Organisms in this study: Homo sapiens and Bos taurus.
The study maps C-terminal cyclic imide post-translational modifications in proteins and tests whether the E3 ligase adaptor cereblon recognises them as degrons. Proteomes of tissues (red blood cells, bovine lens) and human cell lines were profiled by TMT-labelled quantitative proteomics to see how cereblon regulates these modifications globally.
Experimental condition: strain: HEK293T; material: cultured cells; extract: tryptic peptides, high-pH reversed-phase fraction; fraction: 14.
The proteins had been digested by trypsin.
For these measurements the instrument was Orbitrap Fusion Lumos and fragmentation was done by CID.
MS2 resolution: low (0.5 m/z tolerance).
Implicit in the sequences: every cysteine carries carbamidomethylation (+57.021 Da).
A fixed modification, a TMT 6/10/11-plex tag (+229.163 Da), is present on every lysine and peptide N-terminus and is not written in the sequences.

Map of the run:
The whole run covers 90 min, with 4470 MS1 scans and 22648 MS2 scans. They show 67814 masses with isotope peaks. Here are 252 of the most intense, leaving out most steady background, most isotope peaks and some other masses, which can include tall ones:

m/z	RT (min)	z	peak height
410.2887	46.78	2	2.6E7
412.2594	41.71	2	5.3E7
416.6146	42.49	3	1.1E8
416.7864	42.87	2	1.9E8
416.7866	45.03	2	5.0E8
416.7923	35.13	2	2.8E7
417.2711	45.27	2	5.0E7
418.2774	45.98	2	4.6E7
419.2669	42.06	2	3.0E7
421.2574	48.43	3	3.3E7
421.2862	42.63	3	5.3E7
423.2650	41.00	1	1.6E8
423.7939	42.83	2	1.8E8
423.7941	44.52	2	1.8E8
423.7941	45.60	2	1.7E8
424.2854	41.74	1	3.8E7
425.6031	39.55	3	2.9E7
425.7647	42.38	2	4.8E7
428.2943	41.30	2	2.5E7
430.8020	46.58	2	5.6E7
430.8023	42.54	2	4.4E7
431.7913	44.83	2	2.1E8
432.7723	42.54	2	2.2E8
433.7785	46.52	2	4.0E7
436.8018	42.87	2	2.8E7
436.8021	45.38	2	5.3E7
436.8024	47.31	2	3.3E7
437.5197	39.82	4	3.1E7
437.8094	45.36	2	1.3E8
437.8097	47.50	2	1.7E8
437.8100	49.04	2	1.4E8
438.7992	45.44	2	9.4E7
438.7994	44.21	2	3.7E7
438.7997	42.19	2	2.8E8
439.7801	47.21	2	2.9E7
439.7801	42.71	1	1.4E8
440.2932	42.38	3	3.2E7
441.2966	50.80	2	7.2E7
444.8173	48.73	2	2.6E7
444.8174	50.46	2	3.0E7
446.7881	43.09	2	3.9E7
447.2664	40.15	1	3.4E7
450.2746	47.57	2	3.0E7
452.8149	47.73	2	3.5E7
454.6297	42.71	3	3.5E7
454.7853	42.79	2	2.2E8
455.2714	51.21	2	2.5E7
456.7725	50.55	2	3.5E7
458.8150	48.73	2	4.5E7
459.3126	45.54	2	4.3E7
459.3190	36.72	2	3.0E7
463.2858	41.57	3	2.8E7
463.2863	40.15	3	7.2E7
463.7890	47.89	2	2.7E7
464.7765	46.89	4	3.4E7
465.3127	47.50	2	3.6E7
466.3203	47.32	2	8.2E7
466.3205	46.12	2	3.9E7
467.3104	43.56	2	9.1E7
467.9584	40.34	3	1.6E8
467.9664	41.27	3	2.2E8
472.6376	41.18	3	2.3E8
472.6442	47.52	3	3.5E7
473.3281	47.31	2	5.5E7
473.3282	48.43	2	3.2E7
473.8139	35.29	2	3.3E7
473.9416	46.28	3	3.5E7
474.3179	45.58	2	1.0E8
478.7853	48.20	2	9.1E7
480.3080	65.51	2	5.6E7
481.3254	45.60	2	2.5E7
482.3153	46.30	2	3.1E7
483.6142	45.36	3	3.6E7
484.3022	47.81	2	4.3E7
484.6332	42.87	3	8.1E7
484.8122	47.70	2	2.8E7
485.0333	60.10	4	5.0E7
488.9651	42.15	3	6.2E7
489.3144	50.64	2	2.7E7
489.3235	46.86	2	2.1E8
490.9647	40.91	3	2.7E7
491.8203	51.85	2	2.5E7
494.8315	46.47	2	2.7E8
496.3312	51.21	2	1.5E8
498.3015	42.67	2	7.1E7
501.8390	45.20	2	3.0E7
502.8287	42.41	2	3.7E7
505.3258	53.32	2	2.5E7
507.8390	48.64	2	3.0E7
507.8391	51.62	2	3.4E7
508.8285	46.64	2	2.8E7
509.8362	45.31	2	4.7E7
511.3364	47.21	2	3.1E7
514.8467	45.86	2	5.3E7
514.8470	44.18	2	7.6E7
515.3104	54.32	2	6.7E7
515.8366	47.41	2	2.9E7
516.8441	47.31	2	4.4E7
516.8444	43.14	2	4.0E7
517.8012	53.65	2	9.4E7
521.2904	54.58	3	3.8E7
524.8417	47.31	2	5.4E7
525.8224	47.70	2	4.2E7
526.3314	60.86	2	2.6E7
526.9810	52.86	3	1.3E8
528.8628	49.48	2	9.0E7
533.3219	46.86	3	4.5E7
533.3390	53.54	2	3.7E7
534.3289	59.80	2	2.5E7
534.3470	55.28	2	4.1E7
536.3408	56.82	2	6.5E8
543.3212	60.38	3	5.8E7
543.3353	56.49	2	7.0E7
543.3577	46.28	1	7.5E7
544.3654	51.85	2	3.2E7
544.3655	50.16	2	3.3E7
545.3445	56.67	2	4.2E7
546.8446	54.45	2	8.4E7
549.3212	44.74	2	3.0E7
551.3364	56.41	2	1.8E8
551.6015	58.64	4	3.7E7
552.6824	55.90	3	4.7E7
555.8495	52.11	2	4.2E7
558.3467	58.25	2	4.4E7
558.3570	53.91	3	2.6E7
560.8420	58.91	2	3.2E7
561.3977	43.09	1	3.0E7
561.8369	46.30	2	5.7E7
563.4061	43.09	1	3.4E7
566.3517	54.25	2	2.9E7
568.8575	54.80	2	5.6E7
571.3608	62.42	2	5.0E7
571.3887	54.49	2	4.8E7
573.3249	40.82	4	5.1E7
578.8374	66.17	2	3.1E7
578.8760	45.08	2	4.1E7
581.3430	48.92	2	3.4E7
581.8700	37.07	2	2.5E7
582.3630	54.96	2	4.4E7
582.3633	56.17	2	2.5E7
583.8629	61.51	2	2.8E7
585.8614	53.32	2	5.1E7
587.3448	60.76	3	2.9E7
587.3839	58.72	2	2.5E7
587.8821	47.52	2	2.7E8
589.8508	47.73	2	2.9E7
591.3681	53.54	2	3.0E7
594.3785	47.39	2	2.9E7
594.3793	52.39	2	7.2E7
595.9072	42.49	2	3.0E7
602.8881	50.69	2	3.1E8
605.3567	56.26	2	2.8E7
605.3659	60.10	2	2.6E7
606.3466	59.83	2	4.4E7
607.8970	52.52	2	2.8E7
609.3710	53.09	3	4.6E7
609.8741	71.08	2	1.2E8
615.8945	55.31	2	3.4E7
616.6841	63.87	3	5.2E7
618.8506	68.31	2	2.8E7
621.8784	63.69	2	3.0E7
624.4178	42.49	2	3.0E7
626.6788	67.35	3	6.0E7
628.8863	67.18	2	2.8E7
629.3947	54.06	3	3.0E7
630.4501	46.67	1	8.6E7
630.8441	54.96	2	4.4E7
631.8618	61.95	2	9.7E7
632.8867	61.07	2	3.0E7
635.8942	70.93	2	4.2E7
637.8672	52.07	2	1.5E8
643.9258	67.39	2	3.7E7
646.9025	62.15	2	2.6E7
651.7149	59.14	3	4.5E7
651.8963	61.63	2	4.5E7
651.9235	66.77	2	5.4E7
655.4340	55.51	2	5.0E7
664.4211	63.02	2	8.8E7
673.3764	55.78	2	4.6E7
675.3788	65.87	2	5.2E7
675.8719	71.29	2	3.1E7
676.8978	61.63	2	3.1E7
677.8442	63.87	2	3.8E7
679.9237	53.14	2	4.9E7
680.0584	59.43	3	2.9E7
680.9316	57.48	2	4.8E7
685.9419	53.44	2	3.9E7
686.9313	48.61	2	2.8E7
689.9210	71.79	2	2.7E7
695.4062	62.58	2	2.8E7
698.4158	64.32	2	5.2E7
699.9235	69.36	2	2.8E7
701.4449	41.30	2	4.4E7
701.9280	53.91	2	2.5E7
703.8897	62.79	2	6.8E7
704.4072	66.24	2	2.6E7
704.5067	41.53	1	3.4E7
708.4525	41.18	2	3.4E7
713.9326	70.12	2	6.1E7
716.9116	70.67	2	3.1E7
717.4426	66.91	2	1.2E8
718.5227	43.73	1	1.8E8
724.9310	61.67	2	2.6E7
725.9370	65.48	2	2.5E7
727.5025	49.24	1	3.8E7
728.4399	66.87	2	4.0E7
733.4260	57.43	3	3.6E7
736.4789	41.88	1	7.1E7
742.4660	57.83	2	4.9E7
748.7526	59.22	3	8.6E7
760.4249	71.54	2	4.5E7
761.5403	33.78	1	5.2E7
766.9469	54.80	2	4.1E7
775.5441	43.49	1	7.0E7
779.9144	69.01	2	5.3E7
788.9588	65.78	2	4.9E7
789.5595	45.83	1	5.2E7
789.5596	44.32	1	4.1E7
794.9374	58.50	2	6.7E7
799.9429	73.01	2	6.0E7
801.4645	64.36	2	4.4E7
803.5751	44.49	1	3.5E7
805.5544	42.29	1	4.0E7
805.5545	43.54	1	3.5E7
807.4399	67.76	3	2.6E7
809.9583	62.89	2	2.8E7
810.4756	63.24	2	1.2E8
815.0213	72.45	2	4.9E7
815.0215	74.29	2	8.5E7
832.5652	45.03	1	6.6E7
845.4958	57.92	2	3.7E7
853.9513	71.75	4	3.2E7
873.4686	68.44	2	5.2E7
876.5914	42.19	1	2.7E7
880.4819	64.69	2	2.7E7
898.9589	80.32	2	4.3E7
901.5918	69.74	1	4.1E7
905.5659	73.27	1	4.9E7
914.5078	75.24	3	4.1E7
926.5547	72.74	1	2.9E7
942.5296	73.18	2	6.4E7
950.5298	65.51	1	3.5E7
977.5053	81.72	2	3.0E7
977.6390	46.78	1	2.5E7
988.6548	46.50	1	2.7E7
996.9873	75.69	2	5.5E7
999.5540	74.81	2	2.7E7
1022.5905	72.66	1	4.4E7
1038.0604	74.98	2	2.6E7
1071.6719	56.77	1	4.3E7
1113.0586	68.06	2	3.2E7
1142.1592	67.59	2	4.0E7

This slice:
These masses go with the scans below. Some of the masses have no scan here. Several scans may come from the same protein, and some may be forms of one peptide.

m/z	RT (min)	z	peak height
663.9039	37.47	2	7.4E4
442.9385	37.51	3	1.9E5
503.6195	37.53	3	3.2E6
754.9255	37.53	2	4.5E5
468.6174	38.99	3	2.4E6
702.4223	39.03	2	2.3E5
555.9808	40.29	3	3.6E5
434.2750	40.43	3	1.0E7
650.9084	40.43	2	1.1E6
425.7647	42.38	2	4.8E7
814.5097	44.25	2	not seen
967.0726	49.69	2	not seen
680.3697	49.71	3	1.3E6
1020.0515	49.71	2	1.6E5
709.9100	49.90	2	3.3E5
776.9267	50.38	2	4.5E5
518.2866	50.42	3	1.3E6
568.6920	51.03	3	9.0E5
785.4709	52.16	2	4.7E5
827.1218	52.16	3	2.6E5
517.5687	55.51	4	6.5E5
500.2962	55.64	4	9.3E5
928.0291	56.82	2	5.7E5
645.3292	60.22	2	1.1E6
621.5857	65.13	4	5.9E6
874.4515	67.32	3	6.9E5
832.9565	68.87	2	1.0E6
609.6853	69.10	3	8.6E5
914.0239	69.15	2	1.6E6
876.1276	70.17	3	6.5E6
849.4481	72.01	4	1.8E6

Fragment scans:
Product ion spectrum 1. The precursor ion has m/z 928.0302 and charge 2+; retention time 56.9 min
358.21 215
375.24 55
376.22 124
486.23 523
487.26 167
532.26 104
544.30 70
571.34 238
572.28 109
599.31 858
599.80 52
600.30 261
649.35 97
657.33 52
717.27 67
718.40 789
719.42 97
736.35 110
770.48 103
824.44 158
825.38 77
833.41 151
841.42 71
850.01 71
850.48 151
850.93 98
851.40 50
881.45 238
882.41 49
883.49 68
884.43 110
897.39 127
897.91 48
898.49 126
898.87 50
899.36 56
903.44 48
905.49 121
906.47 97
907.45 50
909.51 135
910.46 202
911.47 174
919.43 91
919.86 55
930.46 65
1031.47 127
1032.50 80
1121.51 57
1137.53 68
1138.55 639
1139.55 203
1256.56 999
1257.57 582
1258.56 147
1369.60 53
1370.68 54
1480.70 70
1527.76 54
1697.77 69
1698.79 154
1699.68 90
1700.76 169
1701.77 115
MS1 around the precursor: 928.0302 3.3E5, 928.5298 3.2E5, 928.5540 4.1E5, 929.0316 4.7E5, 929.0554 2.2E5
Top hit: QQLPQTPPSCLK
Confidence: confident, 99%
From: pre-rRNA 2'-O-ribose RNA methyltransferase FTSJ3 (FTSJ3, Q8IY81)
Assigned peaks:
m/z 358.21: b1+
m/z 376.22: y1+
m/z 486.23: b2+
m/z 487.26: b2+ iso1
m/z 571.34: a3+
m/z 599.31: b3+
m/z 649.35: y3+
m/z 718.40: y4-H2O+
m/z 719.42: y4-H2O+ iso1
m/z 736.35: y4+
m/z 824.44: b5+
m/z 825.38: b5+ iso1
m/z 833.41: y5+
m/z 930.46: y6+
m/z 1031.47: y7+
m/z 1032.50: y7+ iso1
m/z 1256.56: y9+
m/z 1257.57: y9+ iso1
m/z 1369.60: y10+
m/z 1370.68: y10+ iso1
m/z 1480.70: y11-NH3+

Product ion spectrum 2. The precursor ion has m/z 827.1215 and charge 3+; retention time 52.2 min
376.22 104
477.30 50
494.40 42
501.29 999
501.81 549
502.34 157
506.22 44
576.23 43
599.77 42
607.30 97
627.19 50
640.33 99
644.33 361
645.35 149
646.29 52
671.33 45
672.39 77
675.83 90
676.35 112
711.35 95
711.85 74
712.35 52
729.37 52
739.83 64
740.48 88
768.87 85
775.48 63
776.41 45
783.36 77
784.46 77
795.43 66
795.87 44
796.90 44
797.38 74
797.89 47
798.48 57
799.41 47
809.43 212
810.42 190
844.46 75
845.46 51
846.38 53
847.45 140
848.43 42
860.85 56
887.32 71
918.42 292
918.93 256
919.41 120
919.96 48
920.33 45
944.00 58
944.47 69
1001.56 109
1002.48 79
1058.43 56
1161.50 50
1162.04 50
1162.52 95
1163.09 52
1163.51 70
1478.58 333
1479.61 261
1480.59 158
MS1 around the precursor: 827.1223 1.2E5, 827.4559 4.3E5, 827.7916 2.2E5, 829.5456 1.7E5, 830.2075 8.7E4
Top hit: KSYLSGGAGAAGGGGADPGNK
Confidence: confident, 99%
From: Transcriptional repressor protein YY1 (YY1, P25490)
Assigned peaks:
m/z 376.22: y1+
m/z 501.29: y9++
m/z 640.33: b9++
m/z 644.33: y4+
m/z 645.35: y4+ iso1
m/z 676.35: b10++
m/z 711.35: b11++
m/z 739.83: b12++
m/z 768.87: b13++
m/z 809.43: a3+
m/z 860.85: b16++
m/z 887.32: y7+
m/z 918.42: b17++
m/z 944.47: y8+
m/z 1001.56: y9+
m/z 1002.48: y9+ iso1
m/z 1058.43: y10+
m/z 1478.58: b12+
m/z 1479.61: b12+ iso1

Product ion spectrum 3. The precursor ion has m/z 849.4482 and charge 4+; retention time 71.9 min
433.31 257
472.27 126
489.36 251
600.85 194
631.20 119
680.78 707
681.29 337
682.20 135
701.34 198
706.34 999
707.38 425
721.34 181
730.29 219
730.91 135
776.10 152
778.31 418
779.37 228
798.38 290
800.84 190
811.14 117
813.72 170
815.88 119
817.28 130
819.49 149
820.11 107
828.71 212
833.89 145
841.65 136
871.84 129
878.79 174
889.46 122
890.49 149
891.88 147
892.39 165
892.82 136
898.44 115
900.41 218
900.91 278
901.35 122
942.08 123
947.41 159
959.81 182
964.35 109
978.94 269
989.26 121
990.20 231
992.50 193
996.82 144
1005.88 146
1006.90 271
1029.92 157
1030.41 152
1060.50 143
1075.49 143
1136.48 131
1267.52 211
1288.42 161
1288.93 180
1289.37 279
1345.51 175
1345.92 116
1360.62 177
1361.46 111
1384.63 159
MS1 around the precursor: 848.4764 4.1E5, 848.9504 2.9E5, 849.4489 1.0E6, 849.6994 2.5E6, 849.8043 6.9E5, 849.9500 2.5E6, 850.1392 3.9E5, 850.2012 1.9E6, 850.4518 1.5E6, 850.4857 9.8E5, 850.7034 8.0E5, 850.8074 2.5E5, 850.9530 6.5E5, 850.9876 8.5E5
Top hit: TTGIVMDSGDGVTHTVPIYE[Dehydrated]GYALPHAILR
Confidence: doubtful, 30%
From: Actin, cytoplasmic 2 (ACTG1, P63261) (or a close relative), if the peptide is right
Assigned peaks:
m/z 472.27: y4+
m/z 489.36: b3+
m/z 701.34: b5+
m/z 706.34: y6+
m/z 707.38: y6+ iso1
m/z 800.84: b14++
m/z 819.49: y7+
m/z 890.49: y8+
m/z 900.91: b16++
m/z 947.41: b7+
m/z 1005.88: b18++
m/z 1288.93: b23++
m/z 1384.63: y12+

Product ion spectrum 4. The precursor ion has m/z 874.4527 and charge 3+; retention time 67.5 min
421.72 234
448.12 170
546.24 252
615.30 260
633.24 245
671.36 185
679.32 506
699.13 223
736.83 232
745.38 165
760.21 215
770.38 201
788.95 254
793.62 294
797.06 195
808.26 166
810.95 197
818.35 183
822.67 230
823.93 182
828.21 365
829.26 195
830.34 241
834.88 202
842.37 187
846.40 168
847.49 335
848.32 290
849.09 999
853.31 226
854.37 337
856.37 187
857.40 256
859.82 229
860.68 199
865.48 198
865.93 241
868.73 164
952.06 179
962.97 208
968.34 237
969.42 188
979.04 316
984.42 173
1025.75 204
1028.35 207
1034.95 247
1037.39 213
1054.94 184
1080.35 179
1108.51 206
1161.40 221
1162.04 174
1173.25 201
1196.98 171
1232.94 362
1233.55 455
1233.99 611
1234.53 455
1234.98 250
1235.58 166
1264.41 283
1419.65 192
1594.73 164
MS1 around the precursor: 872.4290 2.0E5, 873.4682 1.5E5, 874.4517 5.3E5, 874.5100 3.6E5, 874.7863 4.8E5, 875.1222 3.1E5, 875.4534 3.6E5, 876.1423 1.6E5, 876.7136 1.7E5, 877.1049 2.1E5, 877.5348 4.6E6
Top hit: AFTHTAQYDEAISDYFRK
Confidence: confident, 99%
From: Bifunctional purine biosynthesis protein ATIC (ATIC, P31939)
Assigned peaks:
m/z 421.72: y4++
m/z 448.12: b2+
m/z 546.24: y11+++
m/z 633.24: b9++
m/z 679.32: y3+ or y9++
m/z 736.83: y10++
m/z 818.35: y11++
m/z 823.93: b13-H2O++
m/z 842.37: y4+
m/z 868.73: parent-H2O+++
m/z 962.97: b15-H2O++
m/z 968.34: y14++ or b7-H2O+
m/z 1161.40: y17++

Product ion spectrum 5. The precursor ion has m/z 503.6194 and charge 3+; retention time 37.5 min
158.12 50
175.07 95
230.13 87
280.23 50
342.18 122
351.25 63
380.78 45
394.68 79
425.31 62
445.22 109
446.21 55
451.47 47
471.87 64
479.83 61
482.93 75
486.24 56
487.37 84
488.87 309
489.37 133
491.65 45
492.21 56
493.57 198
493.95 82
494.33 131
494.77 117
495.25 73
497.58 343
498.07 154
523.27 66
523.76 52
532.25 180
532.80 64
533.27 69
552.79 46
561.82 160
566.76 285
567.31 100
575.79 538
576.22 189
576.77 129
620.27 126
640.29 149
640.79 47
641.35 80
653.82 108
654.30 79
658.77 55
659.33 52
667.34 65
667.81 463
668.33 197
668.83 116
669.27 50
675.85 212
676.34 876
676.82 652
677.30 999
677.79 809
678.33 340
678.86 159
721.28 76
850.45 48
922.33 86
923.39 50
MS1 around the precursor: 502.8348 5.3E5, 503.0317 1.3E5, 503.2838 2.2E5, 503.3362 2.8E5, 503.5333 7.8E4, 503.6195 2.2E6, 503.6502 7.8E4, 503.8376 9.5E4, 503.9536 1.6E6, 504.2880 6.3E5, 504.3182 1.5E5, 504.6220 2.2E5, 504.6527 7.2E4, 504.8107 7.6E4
Top hit: KGGSTSSSPSR
Confidence: confident, 99%
From: Delta(14)-sterol reductase LBR (LBR, Q14739)
Assigned peaks:
m/z 158.12: y1-NH3+
m/z 175.07: y1+
m/z 351.25: b3++
m/z 445.22: b5++
m/z 488.87: b6++
m/z 497.58: parent-H2O+++
m/z 532.25: b7++
m/z 575.79: b8++
m/z 620.27: y6+
m/z 667.81: b10++
m/z 721.28: y7+
m/z 922.33: y10+
m/z 923.39: y10+ iso1

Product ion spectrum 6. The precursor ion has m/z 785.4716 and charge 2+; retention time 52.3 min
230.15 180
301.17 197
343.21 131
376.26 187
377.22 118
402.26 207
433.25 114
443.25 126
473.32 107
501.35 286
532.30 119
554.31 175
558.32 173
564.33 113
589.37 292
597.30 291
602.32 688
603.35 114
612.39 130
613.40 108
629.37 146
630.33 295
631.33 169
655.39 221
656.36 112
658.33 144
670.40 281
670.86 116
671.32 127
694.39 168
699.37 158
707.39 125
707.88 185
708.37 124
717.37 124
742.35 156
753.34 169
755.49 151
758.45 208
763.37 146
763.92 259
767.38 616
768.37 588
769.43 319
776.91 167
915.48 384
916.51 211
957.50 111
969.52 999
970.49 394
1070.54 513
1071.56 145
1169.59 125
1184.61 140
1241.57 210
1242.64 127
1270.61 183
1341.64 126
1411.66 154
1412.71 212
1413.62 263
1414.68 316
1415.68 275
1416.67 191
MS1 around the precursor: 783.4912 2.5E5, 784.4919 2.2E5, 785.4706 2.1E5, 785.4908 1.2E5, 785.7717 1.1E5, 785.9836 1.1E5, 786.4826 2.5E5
Top hit: VGPATPSAQVGK
Confidence: fairly confident, 90%
From: Treacle protein (TCOF1, Q13428)
Assigned peaks:
m/z 301.17: a1+
m/z 376.26: y1+
m/z 433.25: y2+
m/z 532.30: y3+
m/z 554.31: b4+
m/z 655.39: b5+
m/z 656.36: b5+ iso1
m/z 915.48: y7+
m/z 916.51: y7+ iso1
m/z 1070.54: y9-NH3+
m/z 1071.56: y9-NH3+ iso1
m/z 1184.61: y10+
m/z 1241.57: y11+
m/z 1242.64: y11+ iso1

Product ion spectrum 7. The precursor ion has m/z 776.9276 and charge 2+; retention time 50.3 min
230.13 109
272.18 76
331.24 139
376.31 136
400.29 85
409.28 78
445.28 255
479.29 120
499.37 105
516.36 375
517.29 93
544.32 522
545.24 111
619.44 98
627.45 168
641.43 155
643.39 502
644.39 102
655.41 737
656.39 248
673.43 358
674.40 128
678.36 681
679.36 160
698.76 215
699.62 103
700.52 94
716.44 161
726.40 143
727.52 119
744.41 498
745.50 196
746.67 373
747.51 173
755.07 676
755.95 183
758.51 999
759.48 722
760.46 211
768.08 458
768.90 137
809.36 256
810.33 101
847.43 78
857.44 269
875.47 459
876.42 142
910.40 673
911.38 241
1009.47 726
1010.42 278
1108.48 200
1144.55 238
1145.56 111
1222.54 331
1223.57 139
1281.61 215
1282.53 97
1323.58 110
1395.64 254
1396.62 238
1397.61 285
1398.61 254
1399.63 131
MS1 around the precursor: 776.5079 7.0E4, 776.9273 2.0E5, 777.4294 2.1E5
Top hit: TNVVTMPTAHPR
Confidence: confident, 99%
From: Treacle protein (TCOF1, Q13428)
Assigned peaks:
m/z 272.18: y2+
m/z 331.24: b1+
m/z 409.28: y3+
m/z 445.28: b2+
m/z 516.36: a3+
m/z 544.32: b3+
m/z 545.24: b3+ iso1
m/z 641.43: b10++
m/z 643.39: b4+
m/z 644.39: b4+ iso1
m/z 678.36: y6+
m/z 679.36: y6+ iso1
m/z 716.44: a5+
m/z 726.40: b5-H2O+
m/z 744.41: b5+
m/z 745.50: b5+ iso1
m/z 768.08: parent-H2O++
m/z 809.36: y7+
m/z 810.33: y7+ iso1
m/z 847.43: a6+
m/z 857.44: b6-H2O+
m/z 875.47: b6+
m/z 876.42: b6+ iso1
m/z 910.40: y8+
m/z 911.38: y8+ iso1
m/z 1009.47: y9+
m/z 1010.42: y9+ iso1
m/z 1108.48: y10+
m/z 1144.55: b9+
m/z 1145.56: b9+ iso1
m/z 1222.54: y11+
m/z 1223.57: y11+ iso1
m/z 1281.61: b10+
m/z 1282.53: b10+ iso1

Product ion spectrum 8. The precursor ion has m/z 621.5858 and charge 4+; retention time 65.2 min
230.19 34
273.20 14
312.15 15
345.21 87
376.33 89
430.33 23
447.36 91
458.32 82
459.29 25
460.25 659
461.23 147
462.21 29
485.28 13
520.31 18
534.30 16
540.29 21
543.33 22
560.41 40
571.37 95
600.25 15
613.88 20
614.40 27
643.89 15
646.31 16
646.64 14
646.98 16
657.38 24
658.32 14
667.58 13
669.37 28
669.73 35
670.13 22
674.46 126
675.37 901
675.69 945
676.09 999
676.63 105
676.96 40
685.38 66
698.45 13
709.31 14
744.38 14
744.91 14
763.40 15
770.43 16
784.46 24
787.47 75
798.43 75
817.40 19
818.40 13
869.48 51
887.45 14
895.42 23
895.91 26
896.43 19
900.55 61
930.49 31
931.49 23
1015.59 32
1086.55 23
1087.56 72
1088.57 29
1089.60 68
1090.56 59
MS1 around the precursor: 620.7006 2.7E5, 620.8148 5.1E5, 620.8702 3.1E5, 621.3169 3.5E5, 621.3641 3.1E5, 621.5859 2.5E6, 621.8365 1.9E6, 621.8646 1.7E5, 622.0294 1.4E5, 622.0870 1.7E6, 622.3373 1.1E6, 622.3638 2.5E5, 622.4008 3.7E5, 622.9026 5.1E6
Top hit: LSDLQTQLSHEIQSDVLTIN
Confidence: leaning, 70%
From: DNA-directed RNA polymerase II subunit RPB3 (POLR2C, P19387), if the peptide is right
Assigned peaks:
m/z 430.33: b2+
m/z 460.25: y4+
m/z 461.23: y4+ iso1
m/z 657.38: y6-NH3+
m/z 674.46: y6+
m/z 869.48: b6-H2O+
m/z 1015.59: b7+

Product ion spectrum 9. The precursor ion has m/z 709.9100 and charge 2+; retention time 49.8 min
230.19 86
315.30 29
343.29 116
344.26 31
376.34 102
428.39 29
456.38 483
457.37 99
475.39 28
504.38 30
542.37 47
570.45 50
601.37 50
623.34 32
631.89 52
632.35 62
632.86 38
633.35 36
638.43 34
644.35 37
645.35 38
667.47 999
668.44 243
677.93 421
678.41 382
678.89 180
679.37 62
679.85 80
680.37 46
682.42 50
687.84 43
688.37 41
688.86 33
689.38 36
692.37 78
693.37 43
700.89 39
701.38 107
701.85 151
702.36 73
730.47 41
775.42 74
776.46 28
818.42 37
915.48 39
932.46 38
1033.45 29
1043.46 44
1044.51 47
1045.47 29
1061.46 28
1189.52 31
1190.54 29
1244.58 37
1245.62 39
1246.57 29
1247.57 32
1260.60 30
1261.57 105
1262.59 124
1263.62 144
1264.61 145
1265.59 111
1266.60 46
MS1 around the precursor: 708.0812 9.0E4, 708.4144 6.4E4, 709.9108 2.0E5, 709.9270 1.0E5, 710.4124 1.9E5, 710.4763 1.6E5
Top hit: unassigned

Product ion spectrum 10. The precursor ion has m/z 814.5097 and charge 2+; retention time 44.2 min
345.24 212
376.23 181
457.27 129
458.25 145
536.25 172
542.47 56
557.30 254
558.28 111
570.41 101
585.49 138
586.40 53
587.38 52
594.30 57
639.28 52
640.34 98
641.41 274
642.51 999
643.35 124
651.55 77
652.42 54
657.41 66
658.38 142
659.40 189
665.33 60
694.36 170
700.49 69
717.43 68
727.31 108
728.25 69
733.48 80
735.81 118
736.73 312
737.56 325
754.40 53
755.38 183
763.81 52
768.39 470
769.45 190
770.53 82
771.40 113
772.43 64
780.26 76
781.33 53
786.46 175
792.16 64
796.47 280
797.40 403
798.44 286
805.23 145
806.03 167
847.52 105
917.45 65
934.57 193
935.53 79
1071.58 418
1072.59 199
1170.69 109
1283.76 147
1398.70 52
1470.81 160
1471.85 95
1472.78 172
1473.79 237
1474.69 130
Top hit: DLVHSNKK
Confidence: confident, 99%
From: Thyroid hormone receptor-associated protein 3 (THRAP3, Q9Y2W1)
Assigned peaks:
m/z 345.24: b1+
m/z 376.23: y1+
m/z 458.25: b2+
m/z 536.25: y5++
m/z 557.30: b3+
m/z 558.28: b3+ iso1
m/z 642.51: y7++
m/z 694.36: b4+
m/z 733.48: y2+
m/z 847.52: y3+
m/z 917.45: y4-NH3+
m/z 934.57: y4+
m/z 935.53: y4+ iso1
m/z 1071.58: y5+
m/z 1072.59: y5+ iso1
m/z 1170.69: y6+
m/z 1283.76: y7+

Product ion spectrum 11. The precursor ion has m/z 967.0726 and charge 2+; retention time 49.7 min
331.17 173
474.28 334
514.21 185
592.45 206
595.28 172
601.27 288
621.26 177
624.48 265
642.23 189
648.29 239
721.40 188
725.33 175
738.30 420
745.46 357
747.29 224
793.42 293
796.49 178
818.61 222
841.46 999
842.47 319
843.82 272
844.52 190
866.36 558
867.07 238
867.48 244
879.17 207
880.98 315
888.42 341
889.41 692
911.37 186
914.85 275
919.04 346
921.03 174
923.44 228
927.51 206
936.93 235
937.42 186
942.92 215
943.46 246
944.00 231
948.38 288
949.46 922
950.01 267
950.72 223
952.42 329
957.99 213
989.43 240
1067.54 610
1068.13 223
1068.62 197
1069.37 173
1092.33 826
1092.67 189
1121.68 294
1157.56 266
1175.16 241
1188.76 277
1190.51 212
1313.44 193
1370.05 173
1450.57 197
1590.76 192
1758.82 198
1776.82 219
Top hit: LGNSHQPEKPLVR
Confidence: confident, 99%
From: Double-strand break repair protein MRE11 (MRE11, P49959)
Assigned peaks:
m/z 514.21: b3+
m/z 601.27: b4+
m/z 721.40: b5-NH3+
m/z 725.33: b9++
m/z 738.30: b5+
m/z 841.46: y5+
m/z 842.47: y5+ iso1
m/z 866.36: b6+
m/z 957.99: parent-H2O++
m/z 1067.54: y7+
m/z 1092.33: b8+
m/z 1590.76: y12+
m/z 1758.82: b12+

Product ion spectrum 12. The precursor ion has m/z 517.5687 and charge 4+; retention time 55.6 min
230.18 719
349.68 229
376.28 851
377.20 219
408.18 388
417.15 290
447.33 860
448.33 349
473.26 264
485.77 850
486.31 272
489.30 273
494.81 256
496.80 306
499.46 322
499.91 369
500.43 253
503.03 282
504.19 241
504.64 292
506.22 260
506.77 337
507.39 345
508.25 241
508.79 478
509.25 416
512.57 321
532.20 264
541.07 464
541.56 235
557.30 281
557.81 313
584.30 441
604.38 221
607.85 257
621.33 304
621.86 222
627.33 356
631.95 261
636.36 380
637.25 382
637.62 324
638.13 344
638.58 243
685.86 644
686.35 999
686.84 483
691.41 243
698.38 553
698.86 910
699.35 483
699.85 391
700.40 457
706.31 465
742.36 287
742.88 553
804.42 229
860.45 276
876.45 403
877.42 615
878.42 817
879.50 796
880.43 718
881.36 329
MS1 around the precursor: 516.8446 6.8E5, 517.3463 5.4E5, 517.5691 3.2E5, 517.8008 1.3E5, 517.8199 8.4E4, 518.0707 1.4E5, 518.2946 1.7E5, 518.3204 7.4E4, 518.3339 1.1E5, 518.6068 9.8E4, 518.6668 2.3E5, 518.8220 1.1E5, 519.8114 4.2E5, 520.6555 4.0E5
Top hit: KLDAQVQELHAK
Confidence: fairly confident, 95%
From: Myosin-10 (MYH10, P35580)
Assigned peaks:
m/z 376.28: y1+
m/z 377.20: y1+ iso1
m/z 447.33: y2+
m/z 448.33: y2+ iso1
m/z 557.81: b6++
m/z 584.30: y3+
m/z 621.33: b7++
m/z 627.33: y9++
m/z 686.35: b8++
m/z 742.88: b9++

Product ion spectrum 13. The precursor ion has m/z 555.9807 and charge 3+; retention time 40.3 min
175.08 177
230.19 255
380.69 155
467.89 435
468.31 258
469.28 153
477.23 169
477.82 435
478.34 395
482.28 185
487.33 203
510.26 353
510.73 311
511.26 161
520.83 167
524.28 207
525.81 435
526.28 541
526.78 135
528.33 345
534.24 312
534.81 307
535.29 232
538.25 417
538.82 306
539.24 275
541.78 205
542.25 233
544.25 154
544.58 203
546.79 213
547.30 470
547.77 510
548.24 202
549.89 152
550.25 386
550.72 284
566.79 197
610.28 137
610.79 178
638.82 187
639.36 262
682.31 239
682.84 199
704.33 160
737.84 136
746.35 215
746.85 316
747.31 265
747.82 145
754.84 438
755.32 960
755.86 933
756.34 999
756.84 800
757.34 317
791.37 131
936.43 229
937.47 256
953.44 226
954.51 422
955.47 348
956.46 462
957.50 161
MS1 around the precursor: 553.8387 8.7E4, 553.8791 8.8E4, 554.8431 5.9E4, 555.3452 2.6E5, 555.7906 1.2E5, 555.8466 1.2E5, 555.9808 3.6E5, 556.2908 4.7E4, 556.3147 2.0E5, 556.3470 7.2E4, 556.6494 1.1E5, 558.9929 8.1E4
Top hit: KNSSSGISGSQR
Confidence: fairly confident, 90%
From: Serine protease HTRA2, mitochondrial (HTRA2, O43464)
Assigned peaks:
m/z 175.08: y1+
m/z 510.26: b6++
m/z 534.24: y5+
m/z 550.25: parent-H2O+++
m/z 566.79: b7++
m/z 610.79: b8++
m/z 639.36: b9++
m/z 682.31: b10++
m/z 704.33: y7+
m/z 746.85: b11++
m/z 791.37: y8+

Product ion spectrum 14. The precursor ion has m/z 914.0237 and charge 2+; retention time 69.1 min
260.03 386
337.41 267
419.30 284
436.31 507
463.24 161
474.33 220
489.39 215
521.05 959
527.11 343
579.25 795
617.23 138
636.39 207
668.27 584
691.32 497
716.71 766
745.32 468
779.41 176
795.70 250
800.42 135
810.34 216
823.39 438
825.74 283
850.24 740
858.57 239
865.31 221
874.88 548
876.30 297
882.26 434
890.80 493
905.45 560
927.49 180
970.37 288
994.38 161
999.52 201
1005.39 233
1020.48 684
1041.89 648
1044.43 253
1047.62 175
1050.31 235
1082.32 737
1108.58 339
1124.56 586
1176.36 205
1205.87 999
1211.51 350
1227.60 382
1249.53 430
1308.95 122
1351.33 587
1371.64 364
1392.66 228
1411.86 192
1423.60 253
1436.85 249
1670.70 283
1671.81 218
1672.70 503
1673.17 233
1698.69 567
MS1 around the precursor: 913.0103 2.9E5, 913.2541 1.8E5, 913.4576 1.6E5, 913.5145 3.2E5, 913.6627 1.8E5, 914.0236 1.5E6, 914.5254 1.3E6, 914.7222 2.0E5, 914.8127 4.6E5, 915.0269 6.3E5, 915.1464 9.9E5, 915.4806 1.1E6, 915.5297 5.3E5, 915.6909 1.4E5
Top hit: SVYGGEFIQQLK
Confidence: fairly confident, 90%
From: Regulation of nuclear pre-mRNA domain-containing protein 1B (RPRD1B, Q9NQG5)
Assigned peaks:
m/z 489.39: y2+
m/z 579.25: b3+
m/z 617.23: y3+
m/z 636.39: b4+
m/z 745.32: y4+
m/z 858.57: y5+
m/z 1005.39: y6+
m/z 1082.32: b8+
m/z 1411.86: y10+
m/z 1423.60: a11+

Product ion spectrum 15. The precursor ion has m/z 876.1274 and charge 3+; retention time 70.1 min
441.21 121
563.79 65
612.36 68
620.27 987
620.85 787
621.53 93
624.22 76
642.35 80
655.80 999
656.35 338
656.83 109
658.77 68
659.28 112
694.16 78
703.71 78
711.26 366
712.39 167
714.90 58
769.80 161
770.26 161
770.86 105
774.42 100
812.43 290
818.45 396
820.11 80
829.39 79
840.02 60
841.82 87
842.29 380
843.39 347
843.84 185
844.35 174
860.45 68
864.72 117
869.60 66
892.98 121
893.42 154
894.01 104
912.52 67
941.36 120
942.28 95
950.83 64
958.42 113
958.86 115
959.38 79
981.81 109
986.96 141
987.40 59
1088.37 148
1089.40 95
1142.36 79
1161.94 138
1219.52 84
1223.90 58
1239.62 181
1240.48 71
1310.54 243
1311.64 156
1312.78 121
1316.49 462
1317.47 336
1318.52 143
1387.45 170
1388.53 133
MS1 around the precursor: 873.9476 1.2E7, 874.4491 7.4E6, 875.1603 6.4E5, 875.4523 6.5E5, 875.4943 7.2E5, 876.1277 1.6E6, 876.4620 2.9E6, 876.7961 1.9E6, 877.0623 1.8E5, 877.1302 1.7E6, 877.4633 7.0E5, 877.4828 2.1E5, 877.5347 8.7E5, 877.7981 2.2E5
Top hit: none found

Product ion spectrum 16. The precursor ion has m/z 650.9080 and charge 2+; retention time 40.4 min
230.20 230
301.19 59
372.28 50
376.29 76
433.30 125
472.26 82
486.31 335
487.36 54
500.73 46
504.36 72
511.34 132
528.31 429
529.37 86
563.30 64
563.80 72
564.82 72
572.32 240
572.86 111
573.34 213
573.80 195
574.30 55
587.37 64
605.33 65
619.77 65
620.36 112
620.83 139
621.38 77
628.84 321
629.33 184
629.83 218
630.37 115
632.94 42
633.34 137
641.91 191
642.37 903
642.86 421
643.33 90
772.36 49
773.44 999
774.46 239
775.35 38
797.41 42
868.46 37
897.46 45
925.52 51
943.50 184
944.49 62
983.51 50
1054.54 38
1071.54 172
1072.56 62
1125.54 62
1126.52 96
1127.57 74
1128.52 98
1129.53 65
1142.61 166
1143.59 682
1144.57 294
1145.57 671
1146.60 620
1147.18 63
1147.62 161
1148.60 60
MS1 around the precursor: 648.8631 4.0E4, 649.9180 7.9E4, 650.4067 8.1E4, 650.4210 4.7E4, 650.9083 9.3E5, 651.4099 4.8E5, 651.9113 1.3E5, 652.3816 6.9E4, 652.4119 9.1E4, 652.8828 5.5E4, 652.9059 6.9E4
Top hit: AARPATAGK
Confidence: fairly confident, 95%
From: Protein RCC2 (RCC2, Q9P258)
Assigned peaks:
m/z 301.19: b1+
m/z 372.28: b2+
m/z 376.29: y1+
m/z 433.30: y2+
m/z 486.31: y3-H2O+
m/z 504.36: y3+
m/z 511.34: b3-NH3+
m/z 528.31: b3+
m/z 529.37: b3+ iso1
m/z 587.37: y4-H2O+
m/z 605.33: y4+
m/z 642.37: parent-H2O++
m/z 642.86: parent-NH3++
m/z 773.44: y6+
m/z 774.46: y6+ iso1
m/z 797.41: b6+
m/z 868.46: b7+
m/z 897.46: a8+
m/z 925.52: b8+
m/z 983.51: y8-NH3+

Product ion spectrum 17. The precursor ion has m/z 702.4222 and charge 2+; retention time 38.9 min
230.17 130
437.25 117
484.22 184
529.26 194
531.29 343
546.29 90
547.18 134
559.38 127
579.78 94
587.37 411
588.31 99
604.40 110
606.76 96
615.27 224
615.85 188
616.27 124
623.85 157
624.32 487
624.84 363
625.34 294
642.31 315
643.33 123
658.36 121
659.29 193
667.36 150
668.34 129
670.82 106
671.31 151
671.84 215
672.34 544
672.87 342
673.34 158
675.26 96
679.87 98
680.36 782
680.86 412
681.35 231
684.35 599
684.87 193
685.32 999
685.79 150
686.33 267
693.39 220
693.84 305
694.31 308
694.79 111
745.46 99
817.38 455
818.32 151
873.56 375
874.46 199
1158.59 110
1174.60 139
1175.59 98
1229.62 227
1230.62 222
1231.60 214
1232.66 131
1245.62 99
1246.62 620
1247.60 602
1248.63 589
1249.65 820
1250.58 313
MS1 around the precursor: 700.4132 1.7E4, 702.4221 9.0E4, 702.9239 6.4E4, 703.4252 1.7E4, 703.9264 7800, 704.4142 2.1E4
Top hit: KGTQPSTAR
Confidence: confident, 98%
From: Structural maintenance of chromosomes protein 4 (SMC4, Q9NTJ3)
Assigned peaks:
m/z 437.25: b4++
m/z 529.26: b6++
m/z 531.29: y5+
m/z 559.38: a1+
m/z 579.78: b7++
m/z 587.37: b1+
m/z 588.31: b1+ iso1
m/z 659.29: y6+
m/z 693.84: parent-H2O++
m/z 745.46: b3+
m/z 817.38: y8+
m/z 818.32: y8+ iso1
m/z 873.56: b4+
m/z 874.46: b4+ iso1
m/z 1158.59: b7+
m/z 1229.62: b8+
m/z 1230.62: b8+ iso1

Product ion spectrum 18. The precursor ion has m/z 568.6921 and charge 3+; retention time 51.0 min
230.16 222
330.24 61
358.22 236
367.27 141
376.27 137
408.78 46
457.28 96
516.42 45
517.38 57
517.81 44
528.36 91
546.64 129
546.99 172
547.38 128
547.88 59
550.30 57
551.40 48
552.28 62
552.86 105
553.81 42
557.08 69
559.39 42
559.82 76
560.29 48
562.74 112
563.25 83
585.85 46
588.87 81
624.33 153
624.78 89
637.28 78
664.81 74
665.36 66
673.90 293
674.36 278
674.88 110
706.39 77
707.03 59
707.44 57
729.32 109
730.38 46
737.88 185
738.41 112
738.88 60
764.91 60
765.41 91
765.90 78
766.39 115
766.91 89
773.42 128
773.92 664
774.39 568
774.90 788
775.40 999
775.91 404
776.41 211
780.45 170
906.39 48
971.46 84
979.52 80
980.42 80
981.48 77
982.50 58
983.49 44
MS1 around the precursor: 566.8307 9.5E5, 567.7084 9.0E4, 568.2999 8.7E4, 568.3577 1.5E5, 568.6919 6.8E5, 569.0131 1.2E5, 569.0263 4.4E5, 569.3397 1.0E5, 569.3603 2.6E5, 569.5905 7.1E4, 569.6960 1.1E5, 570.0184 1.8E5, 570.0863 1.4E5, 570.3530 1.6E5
Top hit: QVASNLEKK
Confidence: fairly confident, 90%
From: Myosin-10 (MYH10, P35580)
Assigned peaks:
m/z 330.24: a1+
m/z 358.22: b1+ or y1-H2O+
m/z 367.27: y2++
m/z 376.27: y1+
m/z 457.28: b2+
m/z 528.36: b3+
m/z 562.74: parent-H2O+++
m/z 588.87: y6++
m/z 624.33: y7++
m/z 673.90: y8++
m/z 729.32: b5+
m/z 730.38: b5+ iso1
m/z 971.46: b7+

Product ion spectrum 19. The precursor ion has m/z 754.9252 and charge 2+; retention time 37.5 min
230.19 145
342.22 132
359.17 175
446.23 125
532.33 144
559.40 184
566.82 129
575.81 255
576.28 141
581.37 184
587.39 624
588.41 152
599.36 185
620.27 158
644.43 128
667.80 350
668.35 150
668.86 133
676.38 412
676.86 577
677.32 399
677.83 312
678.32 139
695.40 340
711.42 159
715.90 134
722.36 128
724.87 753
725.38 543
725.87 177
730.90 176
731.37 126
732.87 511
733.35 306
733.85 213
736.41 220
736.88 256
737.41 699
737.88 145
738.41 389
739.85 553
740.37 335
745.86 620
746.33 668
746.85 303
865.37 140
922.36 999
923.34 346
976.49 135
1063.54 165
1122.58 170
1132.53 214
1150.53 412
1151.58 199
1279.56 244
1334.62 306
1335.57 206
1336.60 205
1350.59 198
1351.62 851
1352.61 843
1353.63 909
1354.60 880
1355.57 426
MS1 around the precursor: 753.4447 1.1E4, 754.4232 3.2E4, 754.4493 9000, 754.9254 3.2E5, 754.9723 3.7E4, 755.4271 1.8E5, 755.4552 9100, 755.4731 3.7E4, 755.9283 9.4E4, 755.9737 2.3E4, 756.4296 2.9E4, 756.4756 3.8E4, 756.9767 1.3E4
Same neutral mass as scan 5, at another charge and at about the same time. The peaks in common include scan 5's b7++, b8++, b10++, y6+ and y10+.
Top hit: KGGSTSSSPSR
Confidence: confident, 99%
From: Delta(14)-sterol reductase LBR (LBR, Q14739)
Assigned peaks:
m/z 359.17: y3+
m/z 446.23: y4+
m/z 532.33: b7++
m/z 559.40: a1+
m/z 575.81: b8++
m/z 587.39: b1+
m/z 588.41: b1+ iso1
m/z 620.27: y6+
m/z 644.43: b2+
m/z 667.80: b10++
m/z 745.86: parent-H2O++
m/z 865.37: y9+
m/z 922.36: y10+
m/z 923.34: y10+ iso1
m/z 976.49: b6+
m/z 1063.54: b7+
m/z 1122.58: a8+
m/z 1132.53: b8-H2O+
m/z 1150.53: b8+
m/z 1151.58: b8+ iso1
m/z 1334.62: b10+
m/z 1335.57: b10+ iso1

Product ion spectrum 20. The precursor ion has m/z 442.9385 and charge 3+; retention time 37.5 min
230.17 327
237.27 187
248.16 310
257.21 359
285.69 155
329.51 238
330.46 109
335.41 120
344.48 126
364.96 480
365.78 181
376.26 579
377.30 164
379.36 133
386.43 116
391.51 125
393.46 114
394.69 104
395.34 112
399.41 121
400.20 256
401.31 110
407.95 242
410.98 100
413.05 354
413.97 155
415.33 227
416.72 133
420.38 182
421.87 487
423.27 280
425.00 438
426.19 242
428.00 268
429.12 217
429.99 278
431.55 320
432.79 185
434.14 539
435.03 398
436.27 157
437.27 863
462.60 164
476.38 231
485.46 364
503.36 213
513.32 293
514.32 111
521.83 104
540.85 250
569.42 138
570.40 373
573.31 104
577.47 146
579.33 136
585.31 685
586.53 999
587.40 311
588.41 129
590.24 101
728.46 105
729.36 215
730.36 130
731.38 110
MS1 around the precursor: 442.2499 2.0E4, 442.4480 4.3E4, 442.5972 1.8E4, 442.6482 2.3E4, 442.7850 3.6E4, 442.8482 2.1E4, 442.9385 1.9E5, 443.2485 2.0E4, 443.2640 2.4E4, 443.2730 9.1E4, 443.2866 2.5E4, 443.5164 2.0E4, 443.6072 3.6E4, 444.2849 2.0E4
Top hit: RGSQVGHK
Confidence: confident, 99%
From: RRP12-like protein (RRP12, Q5JTH9)
Assigned peaks:
m/z 335.41: y4++
m/z 376.26: y1+
m/z 377.30: y1+ iso1
m/z 379.36: b5++
m/z 407.95: b6++
m/z 415.33: a2+
m/z 437.27: parent-H2O+++
m/z 476.38: b7++
m/z 513.32: y2+
m/z 514.32: y2+ iso1
m/z 570.40: y3+

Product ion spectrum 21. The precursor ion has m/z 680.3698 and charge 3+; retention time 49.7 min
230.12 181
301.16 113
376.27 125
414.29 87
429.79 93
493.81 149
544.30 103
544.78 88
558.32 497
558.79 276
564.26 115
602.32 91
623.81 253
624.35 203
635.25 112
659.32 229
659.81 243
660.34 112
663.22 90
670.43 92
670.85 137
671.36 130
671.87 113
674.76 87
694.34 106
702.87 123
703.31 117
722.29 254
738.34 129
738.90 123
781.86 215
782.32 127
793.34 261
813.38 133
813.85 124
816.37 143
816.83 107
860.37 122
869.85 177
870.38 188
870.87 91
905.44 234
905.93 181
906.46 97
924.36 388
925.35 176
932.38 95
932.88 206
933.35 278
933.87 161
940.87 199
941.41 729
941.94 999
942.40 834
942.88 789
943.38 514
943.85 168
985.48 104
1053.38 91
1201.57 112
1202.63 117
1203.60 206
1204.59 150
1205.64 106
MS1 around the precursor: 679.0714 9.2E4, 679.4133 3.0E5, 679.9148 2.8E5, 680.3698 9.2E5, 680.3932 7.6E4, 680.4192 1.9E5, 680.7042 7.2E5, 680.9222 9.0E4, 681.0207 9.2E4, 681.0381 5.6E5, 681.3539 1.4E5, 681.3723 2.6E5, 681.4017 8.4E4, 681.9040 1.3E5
Top hit: ALSKQEMASASSSQR
Confidence: confident, 99%
From: Heterogeneous nuclear ribonucleoprotein A1 (HNRNPA1, P09651) (or a close relative)
Assigned peaks:
m/z 301.16: b1+
m/z 414.29: b2+
m/z 429.79: b4++
m/z 493.81: b5++
m/z 558.32: b6++
m/z 564.26: y5+
m/z 623.81: b7++
m/z 635.25: y6+
m/z 659.81: b8++
m/z 702.87: b9++
m/z 722.29: y7+
m/z 738.34: b10++
m/z 781.86: b11++
m/z 793.34: y8+
m/z 813.38: y13++
m/z 870.38: y14++
m/z 924.36: y9+
m/z 925.35: y9+ iso1
m/z 933.35: b14++
m/z 1053.38: y10+

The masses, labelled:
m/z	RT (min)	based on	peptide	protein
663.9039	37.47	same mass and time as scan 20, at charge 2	RGSQVGHK	RRP12
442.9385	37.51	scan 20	RGSQVGHK	RRP12
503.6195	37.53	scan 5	KGGSTSSSPSR	LBR
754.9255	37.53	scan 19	KGGSTSSSPSR	LBR
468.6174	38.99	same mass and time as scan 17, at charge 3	KGTQPSTAR	SMC4
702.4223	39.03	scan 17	KGTQPSTAR	SMC4
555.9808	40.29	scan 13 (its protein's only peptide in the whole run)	KNSSSGISGSQR	HTRA2 (rests on one peptide)
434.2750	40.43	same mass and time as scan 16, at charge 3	AARPATAGK	RCC2
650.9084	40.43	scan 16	AARPATAGK	RCC2
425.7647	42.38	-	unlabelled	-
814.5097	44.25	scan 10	DLVHSNKK	THRAP3
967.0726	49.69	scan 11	LGNSHQPEKPLVR	MRE11
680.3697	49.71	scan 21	ALSKQEMASASSSQR	HNRNPA1 (or a close relative)
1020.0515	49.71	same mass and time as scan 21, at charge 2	ALSKQEMASASSSQR	HNRNPA1 (or a close relative)
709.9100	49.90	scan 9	unlabelled	-
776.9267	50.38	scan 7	TNVVTMPTAHPR	TCOF1
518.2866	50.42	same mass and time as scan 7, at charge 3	TNVVTMPTAHPR	TCOF1
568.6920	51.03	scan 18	QVASNLEKK	MYH10
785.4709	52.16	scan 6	VGPATPSAQVGK	TCOF1
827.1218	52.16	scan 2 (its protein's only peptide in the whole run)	KSYLSGGAGAAGGGGADPGNK	YY1 (rests on one peptide)
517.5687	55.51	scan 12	KLDAQVQELHAK	MYH10
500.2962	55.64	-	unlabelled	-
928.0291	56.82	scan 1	QQLPQTPPSCLK	FTSJ3
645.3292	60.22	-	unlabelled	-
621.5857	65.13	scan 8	LSDLQTQLSHEIQSDVLTIN (uncertain)	POLR2C, if the peptide is right
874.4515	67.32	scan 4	AFTHTAQYDEAISDYFRK	ATIC
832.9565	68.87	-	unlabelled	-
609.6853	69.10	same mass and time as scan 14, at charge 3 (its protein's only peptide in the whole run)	SVYGGEFIQQLK	RPRD1B (rests on one peptide)
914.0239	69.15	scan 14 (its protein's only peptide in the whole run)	SVYGGEFIQQLK	RPRD1B (rests on one peptide)
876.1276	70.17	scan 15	unlabelled	-
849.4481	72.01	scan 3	TTGIVMDSGDGVTHTVPIYE[Dehydrated]GYALPHAILR (only a guess)	ACTG1 (or a close relative), if the peptide is right

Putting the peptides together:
- Scans 6 and 7: 2 peptides of Treacle protein (TCOF1, Q13428). These scans cover residues 529-540 and 1019-1030 of its 1488 residues.
- Scans 12 and 18: 2 peptides of Myosin-10 (MYH10, P35580). These scans cover residues 1256-1267 and 1441-1449 of its 1976 residues.